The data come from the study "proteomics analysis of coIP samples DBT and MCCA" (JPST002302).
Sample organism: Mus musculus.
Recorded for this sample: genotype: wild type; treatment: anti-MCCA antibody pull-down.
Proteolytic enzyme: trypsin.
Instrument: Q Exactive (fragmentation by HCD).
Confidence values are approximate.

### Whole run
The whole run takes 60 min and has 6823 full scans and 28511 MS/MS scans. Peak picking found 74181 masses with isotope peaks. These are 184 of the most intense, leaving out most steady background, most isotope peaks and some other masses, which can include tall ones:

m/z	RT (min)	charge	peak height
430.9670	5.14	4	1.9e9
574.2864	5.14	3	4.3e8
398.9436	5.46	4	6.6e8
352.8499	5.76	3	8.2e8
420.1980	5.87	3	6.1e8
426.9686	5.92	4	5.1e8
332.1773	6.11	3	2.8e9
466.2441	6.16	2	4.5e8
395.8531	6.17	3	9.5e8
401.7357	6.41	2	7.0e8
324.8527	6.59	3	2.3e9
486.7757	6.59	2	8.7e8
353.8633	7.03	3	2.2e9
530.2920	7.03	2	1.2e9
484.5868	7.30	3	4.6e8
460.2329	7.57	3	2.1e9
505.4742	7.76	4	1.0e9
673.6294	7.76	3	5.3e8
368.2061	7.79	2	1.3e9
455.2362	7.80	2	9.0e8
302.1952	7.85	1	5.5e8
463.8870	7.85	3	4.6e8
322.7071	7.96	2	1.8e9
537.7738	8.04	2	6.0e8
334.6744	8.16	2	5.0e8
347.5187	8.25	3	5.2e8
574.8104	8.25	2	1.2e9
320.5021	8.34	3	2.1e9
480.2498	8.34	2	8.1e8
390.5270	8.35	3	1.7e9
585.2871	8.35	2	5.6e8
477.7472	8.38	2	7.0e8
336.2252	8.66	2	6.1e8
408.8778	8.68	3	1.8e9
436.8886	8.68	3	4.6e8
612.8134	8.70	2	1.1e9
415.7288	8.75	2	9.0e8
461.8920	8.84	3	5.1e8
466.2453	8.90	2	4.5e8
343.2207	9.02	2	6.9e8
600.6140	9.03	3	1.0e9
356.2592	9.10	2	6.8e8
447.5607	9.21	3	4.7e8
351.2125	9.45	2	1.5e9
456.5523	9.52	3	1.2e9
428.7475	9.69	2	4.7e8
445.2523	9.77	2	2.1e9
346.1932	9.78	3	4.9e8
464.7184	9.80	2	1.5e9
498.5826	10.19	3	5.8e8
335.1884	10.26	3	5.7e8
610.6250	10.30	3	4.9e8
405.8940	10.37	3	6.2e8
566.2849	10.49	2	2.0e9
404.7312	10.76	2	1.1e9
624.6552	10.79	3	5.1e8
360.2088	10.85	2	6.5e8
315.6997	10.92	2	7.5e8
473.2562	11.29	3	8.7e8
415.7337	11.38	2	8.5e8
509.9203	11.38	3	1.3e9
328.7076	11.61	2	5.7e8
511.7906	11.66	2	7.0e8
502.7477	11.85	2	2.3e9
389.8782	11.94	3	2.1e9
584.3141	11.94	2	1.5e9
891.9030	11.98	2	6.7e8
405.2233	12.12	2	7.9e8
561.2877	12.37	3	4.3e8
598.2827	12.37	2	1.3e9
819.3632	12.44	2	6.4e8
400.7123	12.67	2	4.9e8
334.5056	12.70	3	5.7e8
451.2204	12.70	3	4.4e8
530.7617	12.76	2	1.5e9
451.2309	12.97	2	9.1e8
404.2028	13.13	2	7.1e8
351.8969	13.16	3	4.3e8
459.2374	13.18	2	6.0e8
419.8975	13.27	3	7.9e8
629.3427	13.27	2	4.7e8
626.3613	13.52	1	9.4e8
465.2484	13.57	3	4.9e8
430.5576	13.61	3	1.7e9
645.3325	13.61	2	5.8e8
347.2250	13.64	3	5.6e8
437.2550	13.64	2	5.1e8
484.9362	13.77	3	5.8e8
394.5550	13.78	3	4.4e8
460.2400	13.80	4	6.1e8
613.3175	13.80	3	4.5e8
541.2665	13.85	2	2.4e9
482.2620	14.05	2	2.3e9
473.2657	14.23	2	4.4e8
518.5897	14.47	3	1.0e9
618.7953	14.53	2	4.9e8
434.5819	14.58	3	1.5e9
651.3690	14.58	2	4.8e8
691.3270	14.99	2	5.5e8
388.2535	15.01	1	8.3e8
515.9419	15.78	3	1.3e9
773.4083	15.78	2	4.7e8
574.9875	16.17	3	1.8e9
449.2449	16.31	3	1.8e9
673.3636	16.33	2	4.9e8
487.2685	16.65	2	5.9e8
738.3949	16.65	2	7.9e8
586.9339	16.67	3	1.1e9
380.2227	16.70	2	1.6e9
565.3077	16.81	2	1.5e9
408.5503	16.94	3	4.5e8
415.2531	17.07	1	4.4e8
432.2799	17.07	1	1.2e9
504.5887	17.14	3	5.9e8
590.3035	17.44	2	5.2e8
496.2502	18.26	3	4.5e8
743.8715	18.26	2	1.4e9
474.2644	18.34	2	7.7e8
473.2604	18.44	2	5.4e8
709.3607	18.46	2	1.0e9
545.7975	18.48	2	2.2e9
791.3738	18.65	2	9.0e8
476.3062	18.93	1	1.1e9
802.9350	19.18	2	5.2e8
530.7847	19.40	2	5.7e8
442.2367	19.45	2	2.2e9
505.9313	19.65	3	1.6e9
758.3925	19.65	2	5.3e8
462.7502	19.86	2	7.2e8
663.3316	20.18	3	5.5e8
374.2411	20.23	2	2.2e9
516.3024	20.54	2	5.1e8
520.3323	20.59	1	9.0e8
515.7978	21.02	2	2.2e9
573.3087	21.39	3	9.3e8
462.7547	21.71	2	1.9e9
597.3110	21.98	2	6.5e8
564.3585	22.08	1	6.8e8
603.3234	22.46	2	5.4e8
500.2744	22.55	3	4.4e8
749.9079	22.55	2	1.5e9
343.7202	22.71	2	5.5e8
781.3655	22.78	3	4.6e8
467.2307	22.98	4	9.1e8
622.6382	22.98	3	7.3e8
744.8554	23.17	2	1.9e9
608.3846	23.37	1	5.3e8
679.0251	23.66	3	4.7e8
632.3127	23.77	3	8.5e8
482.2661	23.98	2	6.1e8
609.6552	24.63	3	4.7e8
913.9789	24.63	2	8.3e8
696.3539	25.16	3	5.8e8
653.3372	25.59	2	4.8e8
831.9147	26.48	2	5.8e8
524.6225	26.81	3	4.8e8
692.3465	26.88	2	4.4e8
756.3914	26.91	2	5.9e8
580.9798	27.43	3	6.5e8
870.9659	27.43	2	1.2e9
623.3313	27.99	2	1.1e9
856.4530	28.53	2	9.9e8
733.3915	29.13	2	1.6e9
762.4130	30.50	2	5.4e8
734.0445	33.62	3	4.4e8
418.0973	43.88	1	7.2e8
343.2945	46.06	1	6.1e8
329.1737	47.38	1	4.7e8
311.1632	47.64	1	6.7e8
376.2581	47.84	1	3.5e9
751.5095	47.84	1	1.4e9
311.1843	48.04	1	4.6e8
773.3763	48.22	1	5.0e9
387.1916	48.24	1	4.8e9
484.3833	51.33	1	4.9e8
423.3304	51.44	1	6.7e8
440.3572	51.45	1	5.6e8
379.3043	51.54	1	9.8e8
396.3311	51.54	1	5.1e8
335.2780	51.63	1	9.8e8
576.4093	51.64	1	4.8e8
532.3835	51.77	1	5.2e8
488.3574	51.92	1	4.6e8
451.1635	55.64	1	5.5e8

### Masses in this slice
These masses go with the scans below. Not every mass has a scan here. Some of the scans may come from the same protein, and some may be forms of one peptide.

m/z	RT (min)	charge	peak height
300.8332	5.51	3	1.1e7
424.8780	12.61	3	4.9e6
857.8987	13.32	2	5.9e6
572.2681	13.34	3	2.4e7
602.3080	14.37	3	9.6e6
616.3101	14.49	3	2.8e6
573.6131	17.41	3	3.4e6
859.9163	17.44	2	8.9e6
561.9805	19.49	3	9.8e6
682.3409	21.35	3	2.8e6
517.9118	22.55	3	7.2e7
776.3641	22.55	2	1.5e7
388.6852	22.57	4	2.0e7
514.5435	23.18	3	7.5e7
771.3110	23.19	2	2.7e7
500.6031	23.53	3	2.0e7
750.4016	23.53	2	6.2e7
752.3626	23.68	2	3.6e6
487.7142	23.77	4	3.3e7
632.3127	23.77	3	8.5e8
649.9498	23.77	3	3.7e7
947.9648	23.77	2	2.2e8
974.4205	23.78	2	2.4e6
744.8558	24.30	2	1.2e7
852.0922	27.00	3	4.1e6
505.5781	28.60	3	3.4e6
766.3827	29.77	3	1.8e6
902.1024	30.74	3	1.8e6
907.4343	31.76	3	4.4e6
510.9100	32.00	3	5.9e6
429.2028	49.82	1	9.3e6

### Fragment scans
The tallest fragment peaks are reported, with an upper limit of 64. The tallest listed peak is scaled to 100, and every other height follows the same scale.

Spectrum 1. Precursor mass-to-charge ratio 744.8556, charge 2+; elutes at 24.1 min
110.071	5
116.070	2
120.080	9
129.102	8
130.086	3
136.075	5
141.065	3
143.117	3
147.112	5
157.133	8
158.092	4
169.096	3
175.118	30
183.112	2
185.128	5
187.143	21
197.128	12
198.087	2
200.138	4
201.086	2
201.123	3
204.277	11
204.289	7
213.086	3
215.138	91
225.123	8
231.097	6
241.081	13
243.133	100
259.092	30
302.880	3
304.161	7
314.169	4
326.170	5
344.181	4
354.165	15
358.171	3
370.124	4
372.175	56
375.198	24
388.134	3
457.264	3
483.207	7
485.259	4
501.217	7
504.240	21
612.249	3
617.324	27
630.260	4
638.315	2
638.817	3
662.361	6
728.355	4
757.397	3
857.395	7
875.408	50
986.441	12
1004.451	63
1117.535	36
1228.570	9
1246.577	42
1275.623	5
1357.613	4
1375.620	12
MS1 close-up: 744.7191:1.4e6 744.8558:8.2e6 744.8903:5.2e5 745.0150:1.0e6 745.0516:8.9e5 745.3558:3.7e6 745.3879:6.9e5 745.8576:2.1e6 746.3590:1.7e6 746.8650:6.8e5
Interpretation: IEELEEEIEAER (0.50); alternatively IEELEEELEAER (0.50)
Matched peaks (best match): y1-NH3 158.092, y1 175.118, internal-EA 201.086, a2 215.138, b2-H2O 225.123, internal-EE-CO 231.097, internal-EE-H2O 241.081, b2 243.133, internal-EE 259.092, y2 304.161, internal-IEA 314.169, a3 344.181, b3-H2O 354.165, y3-NH3 358.171, internal-EEE-H2O 370.124, b3 372.175, y3 375.198, internal-EEE 388.134, a4 457.264, b4 485.259, internal-EELE 501.217, y4 504.240, y5 617.324, y6-H2O 728.355, y7-H2O 857.395, y7 875.408, y8-H2O 986.441, y8 1004.451, y9 1117.535, y10-H2O 1228.570, y10 1246.577, y11-H2O 1357.613, y11 1375.620

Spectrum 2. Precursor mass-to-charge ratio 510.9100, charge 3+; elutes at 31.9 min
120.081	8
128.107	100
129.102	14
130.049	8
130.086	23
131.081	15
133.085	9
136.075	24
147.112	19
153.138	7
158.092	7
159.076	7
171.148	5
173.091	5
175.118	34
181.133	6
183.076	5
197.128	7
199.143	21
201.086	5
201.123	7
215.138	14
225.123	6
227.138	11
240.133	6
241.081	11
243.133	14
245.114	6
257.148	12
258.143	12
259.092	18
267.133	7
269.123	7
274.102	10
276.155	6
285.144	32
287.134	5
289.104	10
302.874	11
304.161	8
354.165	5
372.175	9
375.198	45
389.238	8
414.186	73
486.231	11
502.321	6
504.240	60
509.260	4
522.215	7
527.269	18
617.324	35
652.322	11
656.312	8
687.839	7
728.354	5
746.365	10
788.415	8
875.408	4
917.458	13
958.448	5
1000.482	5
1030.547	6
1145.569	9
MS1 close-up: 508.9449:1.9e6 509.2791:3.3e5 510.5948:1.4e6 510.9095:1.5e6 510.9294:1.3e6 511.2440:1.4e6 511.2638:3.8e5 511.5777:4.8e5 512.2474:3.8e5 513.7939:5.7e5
Interpretation: [Acetyl]-IEELEEEIEAER (0.40); alternatively [Acetyl]-IEELEEELEAER (0.40)
Matched peaks (best match): a1 128.107, y1-NH3 158.092, internal-EA-CO 173.091, y1 175.118, internal-EA-H2O 183.076, internal-EA 201.086, internal-EL-CO 215.138, internal-EL-H2O 225.123, internal-EE-H2O 241.081, internal-EL 243.133, a2 257.148, internal-EE 259.092, b2-H2O 267.133, b2 285.144, y2-NH3 287.134, y2 304.161, internal-EEL-H2O 354.165, internal-EEL 372.175, y3 375.198, b3 414.186, y4-H2O 486.231, y4 504.240, b4-H2O 509.260, b4 527.269, y5 617.324, b5 656.312, y6-H2O 728.354, y6 746.365, y7 875.408

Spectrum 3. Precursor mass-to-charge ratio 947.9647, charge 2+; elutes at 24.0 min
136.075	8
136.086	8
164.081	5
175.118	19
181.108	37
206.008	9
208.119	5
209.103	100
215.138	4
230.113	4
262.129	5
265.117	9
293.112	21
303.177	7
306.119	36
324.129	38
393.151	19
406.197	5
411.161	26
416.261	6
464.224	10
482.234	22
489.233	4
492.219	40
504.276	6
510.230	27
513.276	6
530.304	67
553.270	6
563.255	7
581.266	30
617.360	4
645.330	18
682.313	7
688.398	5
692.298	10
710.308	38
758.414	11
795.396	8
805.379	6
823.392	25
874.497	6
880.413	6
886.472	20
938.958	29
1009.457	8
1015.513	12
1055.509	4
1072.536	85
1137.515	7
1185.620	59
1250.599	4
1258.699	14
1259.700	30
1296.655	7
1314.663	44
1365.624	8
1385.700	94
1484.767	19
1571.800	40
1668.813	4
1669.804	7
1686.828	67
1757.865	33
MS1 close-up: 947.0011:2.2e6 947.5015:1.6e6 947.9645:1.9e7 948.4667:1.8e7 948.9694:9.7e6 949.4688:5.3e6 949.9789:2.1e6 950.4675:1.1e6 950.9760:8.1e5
Interpretation: HADSVAELGEQIDNLQR (0.99)
Matched peaks: y1 175.118, a2 181.108, b2 209.103, y2 303.177, b3-H2O 306.119, b3 324.129, b4-H2O 393.151, b4 411.161, y3 416.261, a5 482.234, b5-H2O 492.219, b5 510.230, y4-NH3 513.276, y4 530.304, a6 553.270, b6-H2O 563.255, b6 581.266, y5 645.330, a7 682.313, b7-H2O 692.298, b7 710.308, y6 758.414, a8 795.396, b8-H2O 805.379, b8 823.392, b9 880.413, y7 886.472, prec-H2O++ 938.958, b10 1009.457, y8 1015.513, y9-NH3 1055.509, y9 1072.536, b11 1137.515, y10 1185.620, b12 1250.599, y11-H2O 1296.655, y11 1314.663, b13 1365.624, y12 1385.700, y13 1484.767, y14 1571.800, y15-H2O 1668.813, y15-NH3 1669.804, y15 1686.828, y16 1757.865

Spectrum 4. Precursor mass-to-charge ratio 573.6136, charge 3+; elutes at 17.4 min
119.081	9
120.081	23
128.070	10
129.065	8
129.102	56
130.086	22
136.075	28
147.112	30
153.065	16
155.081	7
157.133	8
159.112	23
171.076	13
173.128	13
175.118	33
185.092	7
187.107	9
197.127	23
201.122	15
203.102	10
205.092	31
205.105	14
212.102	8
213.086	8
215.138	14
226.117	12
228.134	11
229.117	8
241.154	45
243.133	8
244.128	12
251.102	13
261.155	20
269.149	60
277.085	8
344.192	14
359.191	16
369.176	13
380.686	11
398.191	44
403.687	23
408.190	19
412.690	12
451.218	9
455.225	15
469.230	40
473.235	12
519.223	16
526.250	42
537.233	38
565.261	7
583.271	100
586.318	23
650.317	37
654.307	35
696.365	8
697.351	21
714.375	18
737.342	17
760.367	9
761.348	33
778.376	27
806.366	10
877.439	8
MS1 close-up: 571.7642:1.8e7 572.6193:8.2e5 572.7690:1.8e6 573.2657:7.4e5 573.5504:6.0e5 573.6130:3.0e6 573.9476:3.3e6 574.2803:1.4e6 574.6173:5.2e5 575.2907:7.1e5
Interpretation: [Delta:H(2)C(2)]-LEEAGGATSVQIEM[Oxidation]NK (0.90)
Matched peaks: internal-AG 129.065, y1-H2O 129.102, y1-NH3 130.086, y1 147.112, internal-SV-CO 159.112, internal-SV 187.107, internal-IE-CO 215.138, internal-VQ 228.134, a2 241.154, internal-IE 243.133, y2-NH3 244.128, y2 261.155, b2 269.149, internal-EM[Oxidation] 277.085, y3-CH4SO 344.192, internal-ATSV 359.191, y6-H2O++ 380.686, b3 398.191, y3 408.190, b4-H2O 451.218, b4 469.230, y4-CH4SO 473.235, y4-H2O 519.223, b5 526.250, y4 537.233, b6-H2O 565.261, b6 583.271, y5-CH4SO 586.318, y5 650.317, b7 654.307, y6-CH4SO 714.375, b8-H2O 737.342, y6-H2O 760.367, y6-NH3 761.348, y6 778.376, y7 877.439

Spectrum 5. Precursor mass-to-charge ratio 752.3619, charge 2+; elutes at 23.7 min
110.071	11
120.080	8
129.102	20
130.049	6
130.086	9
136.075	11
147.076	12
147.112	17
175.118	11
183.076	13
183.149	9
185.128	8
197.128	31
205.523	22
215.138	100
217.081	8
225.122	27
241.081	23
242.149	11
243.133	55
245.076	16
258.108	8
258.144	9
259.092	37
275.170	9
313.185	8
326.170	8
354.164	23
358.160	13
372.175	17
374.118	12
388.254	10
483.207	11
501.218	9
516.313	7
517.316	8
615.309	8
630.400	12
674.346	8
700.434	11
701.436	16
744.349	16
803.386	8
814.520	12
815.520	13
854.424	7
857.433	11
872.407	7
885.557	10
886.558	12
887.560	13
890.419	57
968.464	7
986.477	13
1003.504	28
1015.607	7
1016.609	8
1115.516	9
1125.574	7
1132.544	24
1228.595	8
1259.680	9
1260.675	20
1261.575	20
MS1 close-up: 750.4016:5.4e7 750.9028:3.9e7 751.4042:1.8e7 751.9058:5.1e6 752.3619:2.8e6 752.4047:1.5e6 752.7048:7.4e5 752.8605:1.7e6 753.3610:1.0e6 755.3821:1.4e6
Interpretation: ELEELSERLEEAG (0.50); alternatively ELEEISERLEEAG (0.50)
Matched peaks (best match): y2 147.076, a2 215.138, internal-SE 217.081, b2-H2O 225.122, internal-EE-H2O 241.081, b2 243.133, y3-H2O 258.108, internal-EE 259.092, b3-H2O 354.164, b3 372.175, b4-H2O 483.207, b4 501.218, y6 674.346, y7 803.386, y8-H2O 872.407, y8 890.419, b8-H2O 968.464, b8 986.477, y9 1003.504, y10-NH3 1115.516, y10 1132.544, b10 1228.595, y11 1261.575

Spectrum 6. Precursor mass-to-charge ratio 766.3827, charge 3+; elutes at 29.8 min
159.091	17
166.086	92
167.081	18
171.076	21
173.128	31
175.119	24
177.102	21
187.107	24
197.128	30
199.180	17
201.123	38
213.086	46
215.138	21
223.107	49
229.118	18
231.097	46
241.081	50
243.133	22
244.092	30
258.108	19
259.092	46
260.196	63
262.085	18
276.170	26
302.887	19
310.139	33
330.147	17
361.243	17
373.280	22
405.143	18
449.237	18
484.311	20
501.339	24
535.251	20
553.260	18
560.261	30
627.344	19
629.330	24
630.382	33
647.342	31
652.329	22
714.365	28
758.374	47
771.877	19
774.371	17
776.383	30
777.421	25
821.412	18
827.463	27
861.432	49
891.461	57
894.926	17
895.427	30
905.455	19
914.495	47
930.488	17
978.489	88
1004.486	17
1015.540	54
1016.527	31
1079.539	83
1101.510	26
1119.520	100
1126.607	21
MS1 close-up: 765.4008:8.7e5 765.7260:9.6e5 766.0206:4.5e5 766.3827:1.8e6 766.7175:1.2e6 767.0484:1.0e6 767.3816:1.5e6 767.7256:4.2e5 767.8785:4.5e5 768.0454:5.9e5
Interpretation: [Acetyl]-SEFKLELDDVTSNM[Oxidation]EQIIK (0.90)
Matched peaks: internal-VT-CO 173.128, internal-VT 201.123, internal-LE-CO 215.138, internal-LD 229.118, a2 231.097, b2-H2O 241.081, internal-LE 243.133, internal-EQ 258.108, b2 259.092, y2 260.196, internal-NM[Oxidation] 262.085, internal-FK 276.170, y3 373.280, internal-M[Oxidation]EQ 405.143, y4-NH3 484.311, y4 501.339, b9++ 560.261, b5-H2O 629.330, y5 630.382, b5 647.342, b6-H2O 758.374, b6 776.383, y6 777.421, y7-CH4SO 827.463, y7 891.461, y8-CH4SO 914.495, y8 978.489, b8 1004.486, y9-CH4SO 1015.540, y9 1079.539, b9-H2O 1101.510, b9 1119.520

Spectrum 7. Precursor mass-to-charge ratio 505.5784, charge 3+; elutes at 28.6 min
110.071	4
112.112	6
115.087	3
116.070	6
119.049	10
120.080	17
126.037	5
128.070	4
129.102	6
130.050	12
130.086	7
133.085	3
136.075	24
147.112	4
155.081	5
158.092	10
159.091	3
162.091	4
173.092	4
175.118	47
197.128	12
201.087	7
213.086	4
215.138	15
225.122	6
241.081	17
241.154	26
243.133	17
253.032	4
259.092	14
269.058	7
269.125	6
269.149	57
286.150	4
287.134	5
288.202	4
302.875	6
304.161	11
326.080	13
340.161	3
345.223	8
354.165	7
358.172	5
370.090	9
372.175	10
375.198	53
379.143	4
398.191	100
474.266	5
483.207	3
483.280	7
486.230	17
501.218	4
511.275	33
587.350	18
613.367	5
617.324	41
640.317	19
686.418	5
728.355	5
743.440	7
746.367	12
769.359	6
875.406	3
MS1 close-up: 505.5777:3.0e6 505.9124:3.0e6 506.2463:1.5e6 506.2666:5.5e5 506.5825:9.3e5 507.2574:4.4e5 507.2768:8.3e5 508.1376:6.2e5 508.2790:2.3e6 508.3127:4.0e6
Interpretation: [Delta:H(2)C(2)]-IEELEEEIEAER (0.45); alternatively [Delta:H(2)C(2)]-IEELEEELEAER (0.45)
Matched peaks (best match): a1 112.112, y1-NH3 158.092, internal-EA-CO 173.092, y1 175.118, internal-EA 201.087, internal-EL-CO 215.138, internal-EL-H2O 225.122, internal-EE-H2O 241.081, a2 241.154, internal-EL 243.133, internal-EE 259.092, b2 269.149, y2-H2O 286.150, y2-NH3 287.134, y2 304.161, internal-EEL-H2O 354.165, y3-NH3 358.172, internal-EEL 372.175, y3 375.198, b3 398.191, a4 483.280, y4-H2O 486.230, internal-EELE 501.218, b4 511.275, y5 617.324, b5 640.317, y6-H2O 728.355, y6 746.367, b6 769.359, y7 875.406

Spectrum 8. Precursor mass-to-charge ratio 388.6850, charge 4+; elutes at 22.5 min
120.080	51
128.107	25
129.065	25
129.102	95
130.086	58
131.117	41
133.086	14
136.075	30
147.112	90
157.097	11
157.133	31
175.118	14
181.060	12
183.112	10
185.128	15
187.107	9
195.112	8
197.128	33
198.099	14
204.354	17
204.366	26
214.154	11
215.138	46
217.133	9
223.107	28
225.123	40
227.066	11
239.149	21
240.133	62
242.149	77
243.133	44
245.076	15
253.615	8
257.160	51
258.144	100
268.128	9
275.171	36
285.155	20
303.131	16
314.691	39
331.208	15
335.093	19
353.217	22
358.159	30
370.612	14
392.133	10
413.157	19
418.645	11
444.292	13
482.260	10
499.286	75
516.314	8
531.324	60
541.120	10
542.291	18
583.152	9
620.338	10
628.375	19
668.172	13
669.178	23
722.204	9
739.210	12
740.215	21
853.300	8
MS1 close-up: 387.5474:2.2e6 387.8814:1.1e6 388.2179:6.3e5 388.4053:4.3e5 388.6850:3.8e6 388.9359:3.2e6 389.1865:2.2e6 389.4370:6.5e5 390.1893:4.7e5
Interpretation: IEDEQALALQLQK, carrying an iron(III) ion in place of three protons (+52.911 Da) at an undetermined site (0.90)
Matched peaks: y1-H2O 129.102, y1-NH3 130.086, y1 147.112, a2 215.138, b2-H2O 225.123, b2 243.133, y2-H2O 257.160, y2-NH3 258.144, y2 275.171, b3 358.159, y4-NH3 499.286, y4 516.314, b5 668.172, b6 739.210

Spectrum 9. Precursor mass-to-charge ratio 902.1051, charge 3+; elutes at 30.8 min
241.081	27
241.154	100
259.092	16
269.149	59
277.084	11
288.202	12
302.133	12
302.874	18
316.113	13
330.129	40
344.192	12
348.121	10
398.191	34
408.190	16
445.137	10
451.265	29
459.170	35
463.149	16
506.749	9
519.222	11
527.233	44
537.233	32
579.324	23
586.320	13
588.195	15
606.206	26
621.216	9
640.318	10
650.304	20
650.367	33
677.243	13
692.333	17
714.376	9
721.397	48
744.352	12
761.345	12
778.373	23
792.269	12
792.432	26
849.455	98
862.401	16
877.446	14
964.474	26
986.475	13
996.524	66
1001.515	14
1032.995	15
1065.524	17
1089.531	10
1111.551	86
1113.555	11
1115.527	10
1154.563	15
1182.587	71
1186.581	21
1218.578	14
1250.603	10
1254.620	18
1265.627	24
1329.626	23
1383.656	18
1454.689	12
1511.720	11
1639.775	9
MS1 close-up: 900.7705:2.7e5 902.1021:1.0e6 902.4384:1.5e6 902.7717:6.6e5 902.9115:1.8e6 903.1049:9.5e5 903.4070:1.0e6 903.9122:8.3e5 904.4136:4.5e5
Relative to scan 4, this peptide measures about 985.47 Da heavier. Recurring here: scan 4's y3, y4, y6 and y7. Shifted by that mass: scan 4's b2 to 1254.620 (b10 here), b3 to 1383.656 (b11 here), b4 to 1454.689 (b12 here), b5 to 1511.720 (b13 here), b7 to 1639.775 (b15 here).
Interpretation: [Delta:H(2)C(2)]-ELEEISERLEEAGGATSVQIEM[Oxidation]NK (0.90)
Matched peaks: a2 241.154, b2 269.149, internal-EEA 330.129, y3-CH4SO 344.192, b3 398.191, y3 408.190, b8++ 506.749, y4-H2O 519.222, b4 527.233, y4 537.233, y5-CH4SO 586.320, b5 640.318, b11++ 692.333, y6-CH4SO 714.376, y6-NH3 761.345, y6 778.373, b16-NH3++ 862.401, y7 877.446, y8 964.474, y19++ 1032.995, y9 1065.524, y20++ 1089.531, y22-CH4SO++ 1186.581, y22++ 1218.578, y12 1250.603, b10 1254.620, b11 1383.656, b12 1454.689, b13 1511.720, b15 1639.775

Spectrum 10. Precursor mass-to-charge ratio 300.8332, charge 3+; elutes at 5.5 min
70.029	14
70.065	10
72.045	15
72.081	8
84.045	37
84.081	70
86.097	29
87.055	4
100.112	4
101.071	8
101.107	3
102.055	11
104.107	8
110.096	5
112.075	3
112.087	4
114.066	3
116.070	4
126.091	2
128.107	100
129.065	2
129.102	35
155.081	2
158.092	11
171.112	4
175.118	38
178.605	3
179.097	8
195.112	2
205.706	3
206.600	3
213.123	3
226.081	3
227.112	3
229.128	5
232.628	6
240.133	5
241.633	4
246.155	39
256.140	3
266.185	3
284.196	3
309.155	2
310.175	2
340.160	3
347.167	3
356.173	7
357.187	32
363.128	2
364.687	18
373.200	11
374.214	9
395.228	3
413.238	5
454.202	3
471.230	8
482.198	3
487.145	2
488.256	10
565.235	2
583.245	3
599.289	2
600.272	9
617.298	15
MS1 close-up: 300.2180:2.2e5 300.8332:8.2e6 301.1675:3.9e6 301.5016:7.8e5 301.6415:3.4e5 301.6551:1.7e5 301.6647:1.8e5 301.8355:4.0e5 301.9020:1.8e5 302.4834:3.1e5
Interpretation: [Acetyl]-LKENQAR (0.90)
Matched peaks: Imm-E-H2O 84.045, Imm-K-NH3 84.081, Imm-L/I 86.097, Imm-N 87.055, Imm-Q 101.071, Imm-K 101.107, Imm-E 102.055, Imm-R-NH3 112.087, a1 128.107, y1-NH3 158.092, y1 175.118, y3-NH3++ 179.097, y2-NH3 229.128, y2 246.155, b2-H2O 266.185, b2 284.196, y5++ 309.155, y3-NH3 357.187, y6-NH3++ 364.687, y6++ 373.200, y3 374.214, b3-H2O 395.228, b3 413.238, y4-NH3 471.230, y4 488.256, y5-H2O 599.289, y5-NH3 600.272, y5 617.298

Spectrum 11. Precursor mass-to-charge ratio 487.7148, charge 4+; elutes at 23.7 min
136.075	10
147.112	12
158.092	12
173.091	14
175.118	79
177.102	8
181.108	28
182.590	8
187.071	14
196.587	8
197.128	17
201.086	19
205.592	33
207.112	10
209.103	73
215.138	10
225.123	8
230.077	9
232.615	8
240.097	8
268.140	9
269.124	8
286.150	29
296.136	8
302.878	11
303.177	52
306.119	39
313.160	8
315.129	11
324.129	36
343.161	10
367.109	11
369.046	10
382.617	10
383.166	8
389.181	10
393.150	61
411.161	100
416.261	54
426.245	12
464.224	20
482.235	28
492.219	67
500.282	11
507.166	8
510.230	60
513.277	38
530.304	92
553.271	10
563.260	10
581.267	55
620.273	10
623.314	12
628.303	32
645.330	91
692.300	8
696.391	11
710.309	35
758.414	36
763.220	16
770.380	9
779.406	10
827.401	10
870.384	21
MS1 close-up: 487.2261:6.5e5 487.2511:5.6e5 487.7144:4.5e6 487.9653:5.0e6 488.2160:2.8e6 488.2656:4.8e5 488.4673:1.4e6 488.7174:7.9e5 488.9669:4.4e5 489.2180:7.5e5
Compared with scan 3, the neutral mass is about 52.92 Da heavier. Shared peaks include scan 3's b5, b6, y1, y2, y3, y4, y5 and y6. Shifted by that mass: scan 3's b7 to 763.220.
Interpretation: HADSVAELGEQIDNLQR, carrying an iron(III) ion in place of three protons (+52.911 Da) at an undetermined site (0.90)
Matched peaks: y1-NH3 158.092, y1 175.118, a2 181.108, internal-AD 187.071, b2 209.103, internal-DN 230.077, y2-NH3 286.150, a3 296.136, y2 303.177, b3-H2O 306.119, internal-GEQ 315.129, b3 324.129, internal-IDN 343.161, a4 383.166, b4-H2O 393.150, b4 411.161, y3 416.261, a5 482.235, b5-H2O 492.219, b5 510.230, y4-NH3 513.277, y4 530.304, a6 553.271, b6-H2O 563.260, b6 581.267, y5-NH3 628.303, y5 645.330, y6 758.414, b7 763.220

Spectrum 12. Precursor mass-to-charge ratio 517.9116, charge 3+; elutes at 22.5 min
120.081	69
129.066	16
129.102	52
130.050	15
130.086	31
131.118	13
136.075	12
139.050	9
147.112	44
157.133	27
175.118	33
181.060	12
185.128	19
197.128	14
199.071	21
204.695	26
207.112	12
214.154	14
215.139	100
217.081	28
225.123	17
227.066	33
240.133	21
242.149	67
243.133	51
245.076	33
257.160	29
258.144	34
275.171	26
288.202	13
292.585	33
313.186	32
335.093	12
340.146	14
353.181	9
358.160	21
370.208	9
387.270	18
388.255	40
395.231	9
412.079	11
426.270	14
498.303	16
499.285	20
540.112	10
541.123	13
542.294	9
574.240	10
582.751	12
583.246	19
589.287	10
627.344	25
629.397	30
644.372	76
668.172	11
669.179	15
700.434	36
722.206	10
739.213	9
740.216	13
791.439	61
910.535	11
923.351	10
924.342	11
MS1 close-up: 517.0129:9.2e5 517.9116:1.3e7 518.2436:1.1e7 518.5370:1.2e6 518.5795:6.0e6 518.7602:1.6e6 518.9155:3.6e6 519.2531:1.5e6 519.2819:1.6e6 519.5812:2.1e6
The same neutral mass as scan 8, at another charge and at about the same time. Shared peaks include that scan's b2, b3, b5, b6, y1 and y2.
Interpretation: IEDEQALALQLQK, carrying an iron(III) ion in place of three protons (+52.911 Da) at an undetermined site (0.90)
Matched peaks: y1-H2O 129.102, y1-NH3 130.086, y1 147.112, a2 215.139, b2-H2O 225.123, b2 243.133, y2-H2O 257.160, y2-NH3 258.144, y2 275.171, internal-QAL 313.186, b3-H2O 340.146, b3 358.160, internal-QLQ 370.208, y3 388.255, internal-LALQ 426.270, y4-H2O 498.303, y4-NH3 499.285, b4 540.112, y5 629.397, b5 668.172, y6 700.434, b6 739.213

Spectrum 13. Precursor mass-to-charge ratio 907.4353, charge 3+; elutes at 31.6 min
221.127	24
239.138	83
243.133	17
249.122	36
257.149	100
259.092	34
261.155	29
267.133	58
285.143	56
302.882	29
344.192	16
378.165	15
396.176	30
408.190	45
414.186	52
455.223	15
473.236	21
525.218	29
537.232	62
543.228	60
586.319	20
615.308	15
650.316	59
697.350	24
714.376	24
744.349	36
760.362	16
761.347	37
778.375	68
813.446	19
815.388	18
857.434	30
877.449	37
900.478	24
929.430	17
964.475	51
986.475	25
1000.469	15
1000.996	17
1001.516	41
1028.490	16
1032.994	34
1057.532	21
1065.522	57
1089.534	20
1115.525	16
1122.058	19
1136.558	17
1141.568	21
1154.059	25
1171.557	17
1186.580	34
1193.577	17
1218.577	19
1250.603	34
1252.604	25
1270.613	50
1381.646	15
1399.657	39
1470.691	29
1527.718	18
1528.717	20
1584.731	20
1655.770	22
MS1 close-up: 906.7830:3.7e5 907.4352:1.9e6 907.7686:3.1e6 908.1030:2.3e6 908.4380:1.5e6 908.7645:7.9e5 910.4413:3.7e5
Interpretation: no reliable match

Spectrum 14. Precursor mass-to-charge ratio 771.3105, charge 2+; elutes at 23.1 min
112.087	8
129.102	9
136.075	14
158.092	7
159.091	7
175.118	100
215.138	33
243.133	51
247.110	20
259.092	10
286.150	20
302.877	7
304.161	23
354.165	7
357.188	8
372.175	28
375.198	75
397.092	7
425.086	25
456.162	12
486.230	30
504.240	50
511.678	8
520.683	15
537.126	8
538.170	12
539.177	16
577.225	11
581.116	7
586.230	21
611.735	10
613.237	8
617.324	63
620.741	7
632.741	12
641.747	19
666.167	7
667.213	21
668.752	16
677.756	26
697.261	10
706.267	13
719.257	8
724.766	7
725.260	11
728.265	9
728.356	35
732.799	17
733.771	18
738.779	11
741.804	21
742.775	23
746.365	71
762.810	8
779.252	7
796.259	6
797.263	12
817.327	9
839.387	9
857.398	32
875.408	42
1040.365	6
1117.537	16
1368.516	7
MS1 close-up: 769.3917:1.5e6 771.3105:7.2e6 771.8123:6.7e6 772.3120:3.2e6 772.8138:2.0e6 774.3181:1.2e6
Interpretation: IEELEEEIEAER + an iron(III) ion in place of three protons (+52.911 Da) (site open) (0.45); alternatively IEELEEELEAER, carrying an iron(III) ion in place of three protons (+52.911 Da) at an undetermined site (0.45)
Matched peaks (best match): Imm-R-NH3 112.087, y1-NH3 158.092, y1 175.118, a2 215.138, b2 243.133, internal-EE 259.092, y2-H2O 286.150, y2 304.161, internal-LEE-H2O 354.165, y3-H2O 357.188, internal-LEE 372.175, y3 375.198, a3 397.092, b3 425.086, y4-H2O 486.230, y4 504.240, b4 538.170, y5 617.324, b5 667.213, y6-H2O 728.356, y6 746.365, b6 796.259, y7-H2O 857.398, y7 875.408, y9 1117.537

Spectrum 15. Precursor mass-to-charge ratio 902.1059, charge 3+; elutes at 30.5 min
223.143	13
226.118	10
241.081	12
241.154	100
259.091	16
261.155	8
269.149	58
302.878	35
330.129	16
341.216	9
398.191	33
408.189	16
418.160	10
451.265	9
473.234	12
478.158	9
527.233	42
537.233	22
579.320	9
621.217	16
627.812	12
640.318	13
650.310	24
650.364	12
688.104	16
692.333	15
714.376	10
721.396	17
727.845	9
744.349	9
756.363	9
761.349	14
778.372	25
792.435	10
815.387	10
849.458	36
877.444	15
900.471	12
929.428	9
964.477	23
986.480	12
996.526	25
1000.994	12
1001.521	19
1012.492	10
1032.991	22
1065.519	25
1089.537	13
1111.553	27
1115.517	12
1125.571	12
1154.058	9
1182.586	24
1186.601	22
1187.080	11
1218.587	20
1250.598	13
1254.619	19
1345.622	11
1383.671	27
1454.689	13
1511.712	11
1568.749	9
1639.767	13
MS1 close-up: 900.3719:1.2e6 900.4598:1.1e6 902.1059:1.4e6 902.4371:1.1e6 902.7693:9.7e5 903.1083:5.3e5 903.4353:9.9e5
Same precursor as scan 9 and at about the same time. Recurring here: scan 9's y6, y7, y8, y9, y12, y19++, y20++ and y22++.
Interpretation: [Delta:H(2)C(2)]-ELEEISERLEEAGGATSVQIEM[Oxidation]NK (0.90)
Matched peaks: internal-EE-H2O 241.081, a2 241.154, internal-EE 259.091, y2 261.155, b2 269.149, internal-EEA 330.129, internal-VQI 341.216, b3 398.191, y3 408.189, y4-CH4SO 473.234, b4 527.233, y4 537.233, b10++ 627.812, b5 640.318, y5 650.310, b11++ 692.333, y6-CH4SO 714.376, b12++ 727.845, b13++ 756.363, y6-NH3 761.349, y6 778.372, y7 877.444, y8-CH4SO 900.471, y8 964.477, y19-CH4SO++ 1000.994, y9-CH4SO 1001.521, b8 1012.492, y19++ 1032.991, y9 1065.519, y20++ 1089.537, b9 1125.571, y21++ 1154.058, y12-CH4SO 1186.601, y22++ 1218.587, y12 1250.598, b10 1254.619, b11 1383.671, b12 1454.689, b13 1511.712, b14 1568.749, b15 1639.767

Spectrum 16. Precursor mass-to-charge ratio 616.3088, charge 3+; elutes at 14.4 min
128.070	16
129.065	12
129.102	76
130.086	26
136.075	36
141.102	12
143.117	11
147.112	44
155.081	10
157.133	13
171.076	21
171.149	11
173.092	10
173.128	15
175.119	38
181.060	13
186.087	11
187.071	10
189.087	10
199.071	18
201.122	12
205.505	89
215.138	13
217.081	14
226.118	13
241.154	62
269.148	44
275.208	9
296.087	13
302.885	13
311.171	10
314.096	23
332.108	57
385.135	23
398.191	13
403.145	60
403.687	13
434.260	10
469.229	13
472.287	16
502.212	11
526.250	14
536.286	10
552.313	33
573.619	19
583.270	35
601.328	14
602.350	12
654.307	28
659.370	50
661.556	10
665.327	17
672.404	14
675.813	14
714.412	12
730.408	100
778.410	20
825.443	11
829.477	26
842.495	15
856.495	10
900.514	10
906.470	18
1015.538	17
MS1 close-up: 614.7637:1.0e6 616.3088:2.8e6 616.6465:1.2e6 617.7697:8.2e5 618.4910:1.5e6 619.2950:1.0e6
Compared with scan 4, the neutral mass is about 128.09 Da heavier. Shared peaks include that scan's b2, b3, b4, b5, b6, b7 and y1. Shifted by that mass: that scan's y3 to 536.286 (y4 here), y4 to 665.327 (y5 here), y5 to 778.410 (y6 here), y6 to 906.470 (y7 here).
Interpretation: [Delta:H(2)C(2)]-LEEAGGATSVQIEM[Oxidation]NKK (0.90)
Matched peaks: y1-H2O 129.102, y1-NH3 130.086, y1 147.112, internal-AGG 186.087, a2 241.154, b2 269.148, y2 275.208, b3 398.191, b4 469.229, y4-CH4SO 472.287, b5 526.250, y4 536.286, b6 583.270, y5-CH4SO 601.328, b7 654.307, y5 665.327, y6-CH4SO 714.412, y6 778.410, y7 906.470

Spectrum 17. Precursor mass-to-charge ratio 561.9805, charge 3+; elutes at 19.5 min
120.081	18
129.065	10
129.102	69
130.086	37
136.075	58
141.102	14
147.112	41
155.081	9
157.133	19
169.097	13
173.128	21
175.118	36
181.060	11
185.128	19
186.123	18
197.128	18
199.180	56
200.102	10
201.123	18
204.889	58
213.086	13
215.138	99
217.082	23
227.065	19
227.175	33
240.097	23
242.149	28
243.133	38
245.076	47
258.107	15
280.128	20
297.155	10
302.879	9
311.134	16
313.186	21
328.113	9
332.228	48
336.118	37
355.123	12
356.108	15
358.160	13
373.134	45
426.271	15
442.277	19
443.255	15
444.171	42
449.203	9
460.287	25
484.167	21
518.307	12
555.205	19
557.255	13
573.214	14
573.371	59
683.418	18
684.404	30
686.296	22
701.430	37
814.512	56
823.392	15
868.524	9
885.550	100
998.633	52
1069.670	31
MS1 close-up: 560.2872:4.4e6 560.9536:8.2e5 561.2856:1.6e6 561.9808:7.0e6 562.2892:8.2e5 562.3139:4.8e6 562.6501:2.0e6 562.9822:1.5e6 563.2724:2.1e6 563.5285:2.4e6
Against scan 12, the neutral mass is about 132.21 Da heavier. Shared peaks include that scan's b2, b3 and y1.
Interpretation: IEDEQALALQLQK[Carbamidomethyl]K (0.90)
Matched peaks: y1-H2O 129.102, y1-NH3 130.086, y1 147.112, a2 215.138, b2 243.133, internal-QAL 313.186, y2 332.228, internal-DEQ-H2O 355.123, b3 358.160, internal-DEQ 373.134, internal-LALQ 426.271, y3-H2O 442.277, y3-NH3 443.255, internal-DEQA 444.171, y3 460.287, y4 573.371, y5-NH3 684.404, b6 686.296, y5 701.430, y6 814.512, y7-NH3 868.524, y7 885.550, y8 998.633, y9 1069.670

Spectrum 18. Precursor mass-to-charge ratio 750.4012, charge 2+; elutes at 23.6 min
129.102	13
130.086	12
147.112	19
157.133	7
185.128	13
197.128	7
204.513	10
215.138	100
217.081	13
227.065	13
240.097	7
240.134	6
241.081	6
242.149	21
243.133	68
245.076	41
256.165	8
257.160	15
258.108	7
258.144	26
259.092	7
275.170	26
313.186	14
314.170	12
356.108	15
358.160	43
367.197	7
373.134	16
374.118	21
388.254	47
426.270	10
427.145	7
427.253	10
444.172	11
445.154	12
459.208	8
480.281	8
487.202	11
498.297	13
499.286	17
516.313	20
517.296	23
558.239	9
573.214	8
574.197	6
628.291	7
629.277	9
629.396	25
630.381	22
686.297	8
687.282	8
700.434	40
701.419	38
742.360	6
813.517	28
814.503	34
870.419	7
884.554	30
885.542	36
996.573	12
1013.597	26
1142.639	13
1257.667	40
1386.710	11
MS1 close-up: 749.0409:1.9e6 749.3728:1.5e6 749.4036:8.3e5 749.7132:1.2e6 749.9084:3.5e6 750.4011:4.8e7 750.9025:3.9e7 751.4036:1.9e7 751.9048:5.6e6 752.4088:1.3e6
Compared with scan 8, this peptide measures about 51.92 Da lighter. Shared peaks include that scan's b2, b3, y1 and y2.
Interpretation: IEDEQALALQ[Deamidated]LQK (0.85); alternatively IEDEQ[Deamidated]ALALQLQK (0.05)
Matched peaks (best match): y1-H2O 129.102, y1-NH3 130.086, y1 147.112, internal-AL-CO 157.133, internal-AL 185.128, a2 215.138, internal-ED-CO 217.081, internal-ED-H2O 227.065, internal-EQ-H2O 240.097, internal-LQ 242.149, b2 243.133, internal-ED 245.076, internal-ALA 256.165, y2-H2O 257.160, internal-EQ 258.108, y2-NH3 258.144, y2 275.170, internal-QAL 313.186, internal-ALQ[Deamidated] 314.170, internal-EDE-H2O 356.108, b3 358.160, internal-DEQ 373.134, internal-EDE 374.118, y3 388.254, internal-LALQ[Deamidated] 427.253, internal-DEQA 444.172, a4 459.208, b4 487.202, y4-H2O 499.286, y4 517.296, y5 630.381, b6 686.297, y6 701.419, y7 814.503, b8 870.419, y8 885.542, y9-NH3 996.573, y9 1013.597, y10 1142.639, y11 1257.667, y12 1386.710

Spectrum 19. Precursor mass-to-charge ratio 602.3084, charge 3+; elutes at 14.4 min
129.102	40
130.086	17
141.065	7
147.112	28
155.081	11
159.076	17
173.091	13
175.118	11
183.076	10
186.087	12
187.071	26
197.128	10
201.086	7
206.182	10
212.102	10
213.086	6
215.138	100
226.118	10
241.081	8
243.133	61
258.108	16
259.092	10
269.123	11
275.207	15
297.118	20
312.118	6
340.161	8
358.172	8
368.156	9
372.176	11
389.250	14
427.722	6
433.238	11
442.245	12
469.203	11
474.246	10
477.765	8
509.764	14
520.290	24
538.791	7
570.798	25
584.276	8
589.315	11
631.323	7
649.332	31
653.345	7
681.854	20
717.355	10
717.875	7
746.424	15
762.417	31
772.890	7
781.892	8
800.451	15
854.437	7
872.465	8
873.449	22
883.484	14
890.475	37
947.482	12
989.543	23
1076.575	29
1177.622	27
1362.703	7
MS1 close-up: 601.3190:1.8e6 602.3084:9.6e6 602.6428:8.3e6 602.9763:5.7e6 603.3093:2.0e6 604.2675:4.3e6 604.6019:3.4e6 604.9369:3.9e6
Interpretation: LEEAGGATSVQIEMNKK (0.99)
Matched peaks: y1-H2O 129.102, y1-NH3 130.086, y1 147.112, internal-AT-H2O 155.081, internal-AT 173.091, internal-EA-H2O 183.076, internal-AGG 186.087, internal-EA 201.086, a2 215.138, internal-EE-H2O 241.081, b2 243.133, internal-EAG 258.108, internal-EE 259.092, y2 275.207, b3 372.176, y3 389.250, y4 520.290, y9++ 538.791, y10++ 589.315, y5-H2O 631.323, y5 649.332, y12++ 653.345, y13++ 681.854, y6 762.417, y15-H2O++ 772.890, y15++ 781.892, y7-H2O 872.465, y7-NH3 873.449, y7 890.475, y8 989.543, y9 1076.575, y10 1177.622, y13 1362.703

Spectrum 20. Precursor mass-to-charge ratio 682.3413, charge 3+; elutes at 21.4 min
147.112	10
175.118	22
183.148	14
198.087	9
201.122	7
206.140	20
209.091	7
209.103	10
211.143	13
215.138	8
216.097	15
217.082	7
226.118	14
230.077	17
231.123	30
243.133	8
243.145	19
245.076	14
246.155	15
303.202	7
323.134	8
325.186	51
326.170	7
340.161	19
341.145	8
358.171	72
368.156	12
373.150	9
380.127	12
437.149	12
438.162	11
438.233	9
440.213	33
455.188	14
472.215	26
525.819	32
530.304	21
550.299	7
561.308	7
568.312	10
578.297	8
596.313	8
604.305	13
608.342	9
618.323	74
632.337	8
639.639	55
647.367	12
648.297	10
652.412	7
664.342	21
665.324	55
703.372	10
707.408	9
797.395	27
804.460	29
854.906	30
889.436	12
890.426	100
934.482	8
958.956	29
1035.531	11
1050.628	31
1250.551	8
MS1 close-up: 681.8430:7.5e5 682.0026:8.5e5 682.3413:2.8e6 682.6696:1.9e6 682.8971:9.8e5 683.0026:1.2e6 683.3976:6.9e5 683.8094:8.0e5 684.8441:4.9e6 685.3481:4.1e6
Interpretation: KHADSVAELGEQIDNLQR with a sodium ion in place of a proton (+21.982 Da) (unlocalised) (0.40); alternatively LEAAVAQSEQQGEAALSDAR via the M+1 peak (0.30)
Matched peaks (best match): y1 175.118, y4 530.304, y10++ 604.305, y17+++ 639.639, y14++ 797.395, y15++ 854.906, y16++ 890.426, y17++ 958.956

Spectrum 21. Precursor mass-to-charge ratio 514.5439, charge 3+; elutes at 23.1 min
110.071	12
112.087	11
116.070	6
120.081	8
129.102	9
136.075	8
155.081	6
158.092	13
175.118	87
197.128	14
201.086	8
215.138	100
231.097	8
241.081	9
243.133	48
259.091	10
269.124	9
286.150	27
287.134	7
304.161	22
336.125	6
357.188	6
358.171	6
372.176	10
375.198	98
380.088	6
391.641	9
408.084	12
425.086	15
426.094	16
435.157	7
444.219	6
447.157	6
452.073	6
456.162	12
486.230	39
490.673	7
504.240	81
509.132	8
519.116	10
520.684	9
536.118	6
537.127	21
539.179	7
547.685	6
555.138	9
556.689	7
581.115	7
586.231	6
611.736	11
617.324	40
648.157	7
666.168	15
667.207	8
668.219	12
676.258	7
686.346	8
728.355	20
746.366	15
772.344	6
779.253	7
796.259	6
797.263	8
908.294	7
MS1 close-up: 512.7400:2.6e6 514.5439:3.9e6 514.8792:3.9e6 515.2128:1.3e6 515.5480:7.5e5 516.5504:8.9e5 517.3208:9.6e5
Interpretation: IEELEEEIEAER with an iron(III) ion in place of three protons (+52.911 Da); the site is not settled (0.45); alternatively IEELEEELEAER with an iron(III) ion in place of three protons (+52.911 Da); the site is not settled (0.45)
Matched peaks (best match): Imm-R-NH3 112.087, y1-NH3 158.092, y1 175.118, internal-EA 201.086, a2 215.138, internal-EE-CO 231.097, internal-EE-H2O 241.081, b2 243.133, internal-EE 259.091, y2-H2O 286.150, y2-NH3 287.134, y2 304.161, y3-H2O 357.188, y3-NH3 358.171, b3 372.176, y3 375.198, internal-ELE[Cation:Fe] 425.086, y4-H2O 486.230, y4 504.240, y5 617.324, b5 667.207, y6-H2O 728.355, y6 746.366, b6 796.259

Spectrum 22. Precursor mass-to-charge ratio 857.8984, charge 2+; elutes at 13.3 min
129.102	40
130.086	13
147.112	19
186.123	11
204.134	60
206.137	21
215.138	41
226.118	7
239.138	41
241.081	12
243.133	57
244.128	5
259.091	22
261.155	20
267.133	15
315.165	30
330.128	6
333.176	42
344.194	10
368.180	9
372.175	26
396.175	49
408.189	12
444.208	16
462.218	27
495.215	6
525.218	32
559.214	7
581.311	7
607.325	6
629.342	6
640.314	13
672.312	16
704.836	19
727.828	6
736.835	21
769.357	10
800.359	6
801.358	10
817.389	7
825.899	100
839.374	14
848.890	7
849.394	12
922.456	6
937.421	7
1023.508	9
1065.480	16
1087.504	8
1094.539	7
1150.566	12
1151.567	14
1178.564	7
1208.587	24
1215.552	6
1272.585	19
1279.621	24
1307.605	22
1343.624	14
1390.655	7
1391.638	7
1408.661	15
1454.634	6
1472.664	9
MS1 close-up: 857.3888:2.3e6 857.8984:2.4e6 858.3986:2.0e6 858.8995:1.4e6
Against scan 4, the neutral mass is about 4.04 Da lighter. Recurring here: scan 4's y1, y2 and y3.
Interpretation: LEEAGGATSVQIEM[Oxidation]NK plus a sodium ion in place of a proton (+21.982 Da), site not determined (0.90)
Matched peaks: y1-H2O 129.102, y1-NH3 130.086, y1 147.112, a2 215.138, b2 243.133, y2-NH3 244.128, y2 261.155, internal-SVQ 315.165, internal-EEA 330.128, y3-CH4SO 344.194, b3 372.175, y3 408.189, y4-CH4SO 495.215, y4 559.214, y14-CH4SO++ 704.836, y14-H2O++ 727.828, y14++ 736.835, y15-CH4SO++ 769.357, y6 800.359, y15++ 801.358, prec-CH4SO++ 825.899, prec-H2O++ 848.890, prec-H2O++ 13C 849.394, y8-CH4SO 922.456, y9-CH4SO 1023.508, y9 1087.504, y10-CH4SO 1094.539, y11-CH4SO 1151.567, y12-CH4SO 1208.587, y11 1215.552, y12 1272.585, y13-CH4SO 1279.621, b13 1307.605, y13 1343.624, y14-CH4SO 1408.661, b14 1454.634, y14 1472.664

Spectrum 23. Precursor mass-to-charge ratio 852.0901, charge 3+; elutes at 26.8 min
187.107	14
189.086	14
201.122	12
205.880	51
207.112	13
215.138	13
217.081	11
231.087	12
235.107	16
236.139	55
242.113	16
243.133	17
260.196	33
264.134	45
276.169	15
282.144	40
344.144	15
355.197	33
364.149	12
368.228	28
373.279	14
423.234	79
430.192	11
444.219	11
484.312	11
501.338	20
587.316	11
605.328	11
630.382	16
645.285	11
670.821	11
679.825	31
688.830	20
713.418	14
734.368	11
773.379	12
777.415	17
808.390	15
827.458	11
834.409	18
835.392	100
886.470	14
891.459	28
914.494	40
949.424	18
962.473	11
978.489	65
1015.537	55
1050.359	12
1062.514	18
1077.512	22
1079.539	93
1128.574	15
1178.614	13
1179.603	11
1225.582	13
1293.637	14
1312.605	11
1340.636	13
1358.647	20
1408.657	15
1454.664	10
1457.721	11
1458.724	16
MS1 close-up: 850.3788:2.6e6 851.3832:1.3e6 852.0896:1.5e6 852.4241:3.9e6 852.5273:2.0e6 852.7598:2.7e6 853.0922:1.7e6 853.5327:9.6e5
Against scan 6, the neutral mass is about 257.12 Da heavier. The peaks in common include that scan's y2, y3, y4, y5, y6, y7, y8 and y9. Shifted by that mass, divided by the ion's charge: that scan's b9++ to 688.830 (b11++ here).
Interpretation: EK[Acetyl]SEFKLELDDVTSNM[Oxidation]EQIIK (0.55); alternatively [Acetyl]-EKSEFKLELDDVTSNM[Oxidation]EQIIK (0.30)
Matched peaks (best match): y2 260.196, b2-H2O 282.144, internal-LDD 344.144, internal-SEF 364.149, y3 373.279, y4-NH3 484.312, y4 501.338, y5 630.382, b5-H2O 645.285, b11-H2O++ 679.825, b11++ 688.830, y6-CH4SO 713.418, b6-H2O 773.379, y6 777.415, y7-CH4SO 827.458, b7-H2O 886.470, y7 891.459, y8-CH4SO 914.494, y8 978.489, y9-CH4SO 1015.537, y9-NH3 1062.514, y9 1079.539, y10 1178.614, y11 1293.637, b11-H2O 1358.647, y12 1408.657, b12-H2O 1457.721, b12-H2O 13C 1458.724

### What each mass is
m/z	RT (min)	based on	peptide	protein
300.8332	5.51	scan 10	[Acetyl]-LKENQAR	Myh6
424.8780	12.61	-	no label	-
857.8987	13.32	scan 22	LEEAGGATSVQIEM[Oxidation]NK, carrying a sodium ion in place of a proton (+21.982 Da) at an undetermined site	Myh6 (or a close relative)
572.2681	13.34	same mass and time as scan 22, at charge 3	LEEAGGATSVQIEM[Oxidation]NK, carrying a sodium ion in place of a proton (+21.982 Da) at an undetermined site	Myh6 (or a close relative)
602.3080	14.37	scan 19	LEEAGGATSVQIEMNKK	Myh6 (or a close relative)
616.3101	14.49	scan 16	[Delta:H(2)C(2)]-LEEAGGATSVQIEM[Oxidation]NKK	Myh6 (or a close relative)
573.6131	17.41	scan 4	[Delta:H(2)C(2)]-LEEAGGATSVQIEM[Oxidation]NK	Myh6 (or a close relative)
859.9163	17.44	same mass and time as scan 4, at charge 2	[Delta:H(2)C(2)]-LEEAGGATSVQIEM[Oxidation]NK	Myh6 (or a close relative)
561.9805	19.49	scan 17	IEDEQALALQLQK[Carbamidomethyl]K	Myh6
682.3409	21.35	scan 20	KHADSVAELGEQIDNLQR with a sodium ion in place of a proton (+21.982 Da); the site is not settled (only a guess)	Myh6 (or a close relative), if the peptide is right
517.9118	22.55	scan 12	IEDEQALALQLQK plus an iron(III) ion in place of three protons (+52.911 Da), site not determined	Myh6
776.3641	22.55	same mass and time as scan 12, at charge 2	IEDEQALALQLQK with an iron(III) ion in place of three protons (+52.911 Da) (unlocalised)	Myh6
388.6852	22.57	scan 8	IEDEQALALQLQK and an iron(III) ion in place of three protons (+52.911 Da), position not fixed by the fragments	Myh6
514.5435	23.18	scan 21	IEELEEEIEAER + an iron(III) ion in place of three protons (+52.911 Da) (site open) (I or L uncertain)	Myh6 (or a close relative)
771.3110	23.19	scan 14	IEELEEEIEAER and an iron(III) ion in place of three protons (+52.911 Da), position not fixed by the fragments (I or L uncertain)	Myh6 (or a close relative)
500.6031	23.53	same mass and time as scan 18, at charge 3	IEDEQALALQ[Deamidated]LQK (site uncertain)	Myh6
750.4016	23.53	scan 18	IEDEQALALQ[Deamidated]LQK (site uncertain)	Myh6
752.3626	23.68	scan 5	ELEELSERLEEAG (I or L uncertain)	Myh6 (or a close relative)
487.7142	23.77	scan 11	HADSVAELGEQIDNLQR, carrying an iron(III) ion in place of three protons (+52.911 Da) at an undetermined site	Myh6 (or a close relative)
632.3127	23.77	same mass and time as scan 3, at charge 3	HADSVAELGEQIDNLQR	Myh6 (or a close relative)
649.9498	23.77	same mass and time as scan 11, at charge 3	HADSVAELGEQIDNLQR + an iron(III) ion in place of three protons (+52.911 Da) (site open)	Myh6 (or a close relative)
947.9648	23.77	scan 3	HADSVAELGEQIDNLQR	Myh6 (or a close relative)
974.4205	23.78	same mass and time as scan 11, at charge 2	HADSVAELGEQIDNLQR and an iron(III) ion in place of three protons (+52.911 Da), position not fixed by the fragments	Myh6 (or a close relative)
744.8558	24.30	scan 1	IEELEEEIEAER (I or L uncertain)	Myh6 (or a close relative)
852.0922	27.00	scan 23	EK[Acetyl]SEFKLELDDVTSNM[Oxidation]EQIIK (site uncertain)	Myh6 (or a close relative)
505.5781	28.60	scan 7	[Delta:H(2)C(2)]-IEELEEEIEAER (I or L uncertain)	Myh6 (or a close relative)
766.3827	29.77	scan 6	[Acetyl]-SEFKLELDDVTSNM[Oxidation]EQIIK	Myh6 (or a close relative)
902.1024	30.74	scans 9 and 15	[Delta:H(2)C(2)]-ELEEISERLEEAGGATSVQIEM[Oxidation]NK	Myh6 (or a close relative)
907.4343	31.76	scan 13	no label	-
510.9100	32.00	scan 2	[Acetyl]-IEELEEEIEAER (I or L uncertain)	Myh6 (or a close relative)
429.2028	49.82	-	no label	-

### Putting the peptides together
- Scans 1, 2, 3, 4, 5, 6, 7, 8, 9, 10, 11, 12, 14, 15, 16, 17, 18, 19, 21, 22 and 23: 11 peptides of Myosin-6 (Myh6, Q02566). These scans cover residues 1096-1128, 1144-1168, 1198-1214 and 1222-1242 of its 1938 residues. 8 of the peptides could also come from a close relative. Scan 20 may belong here too.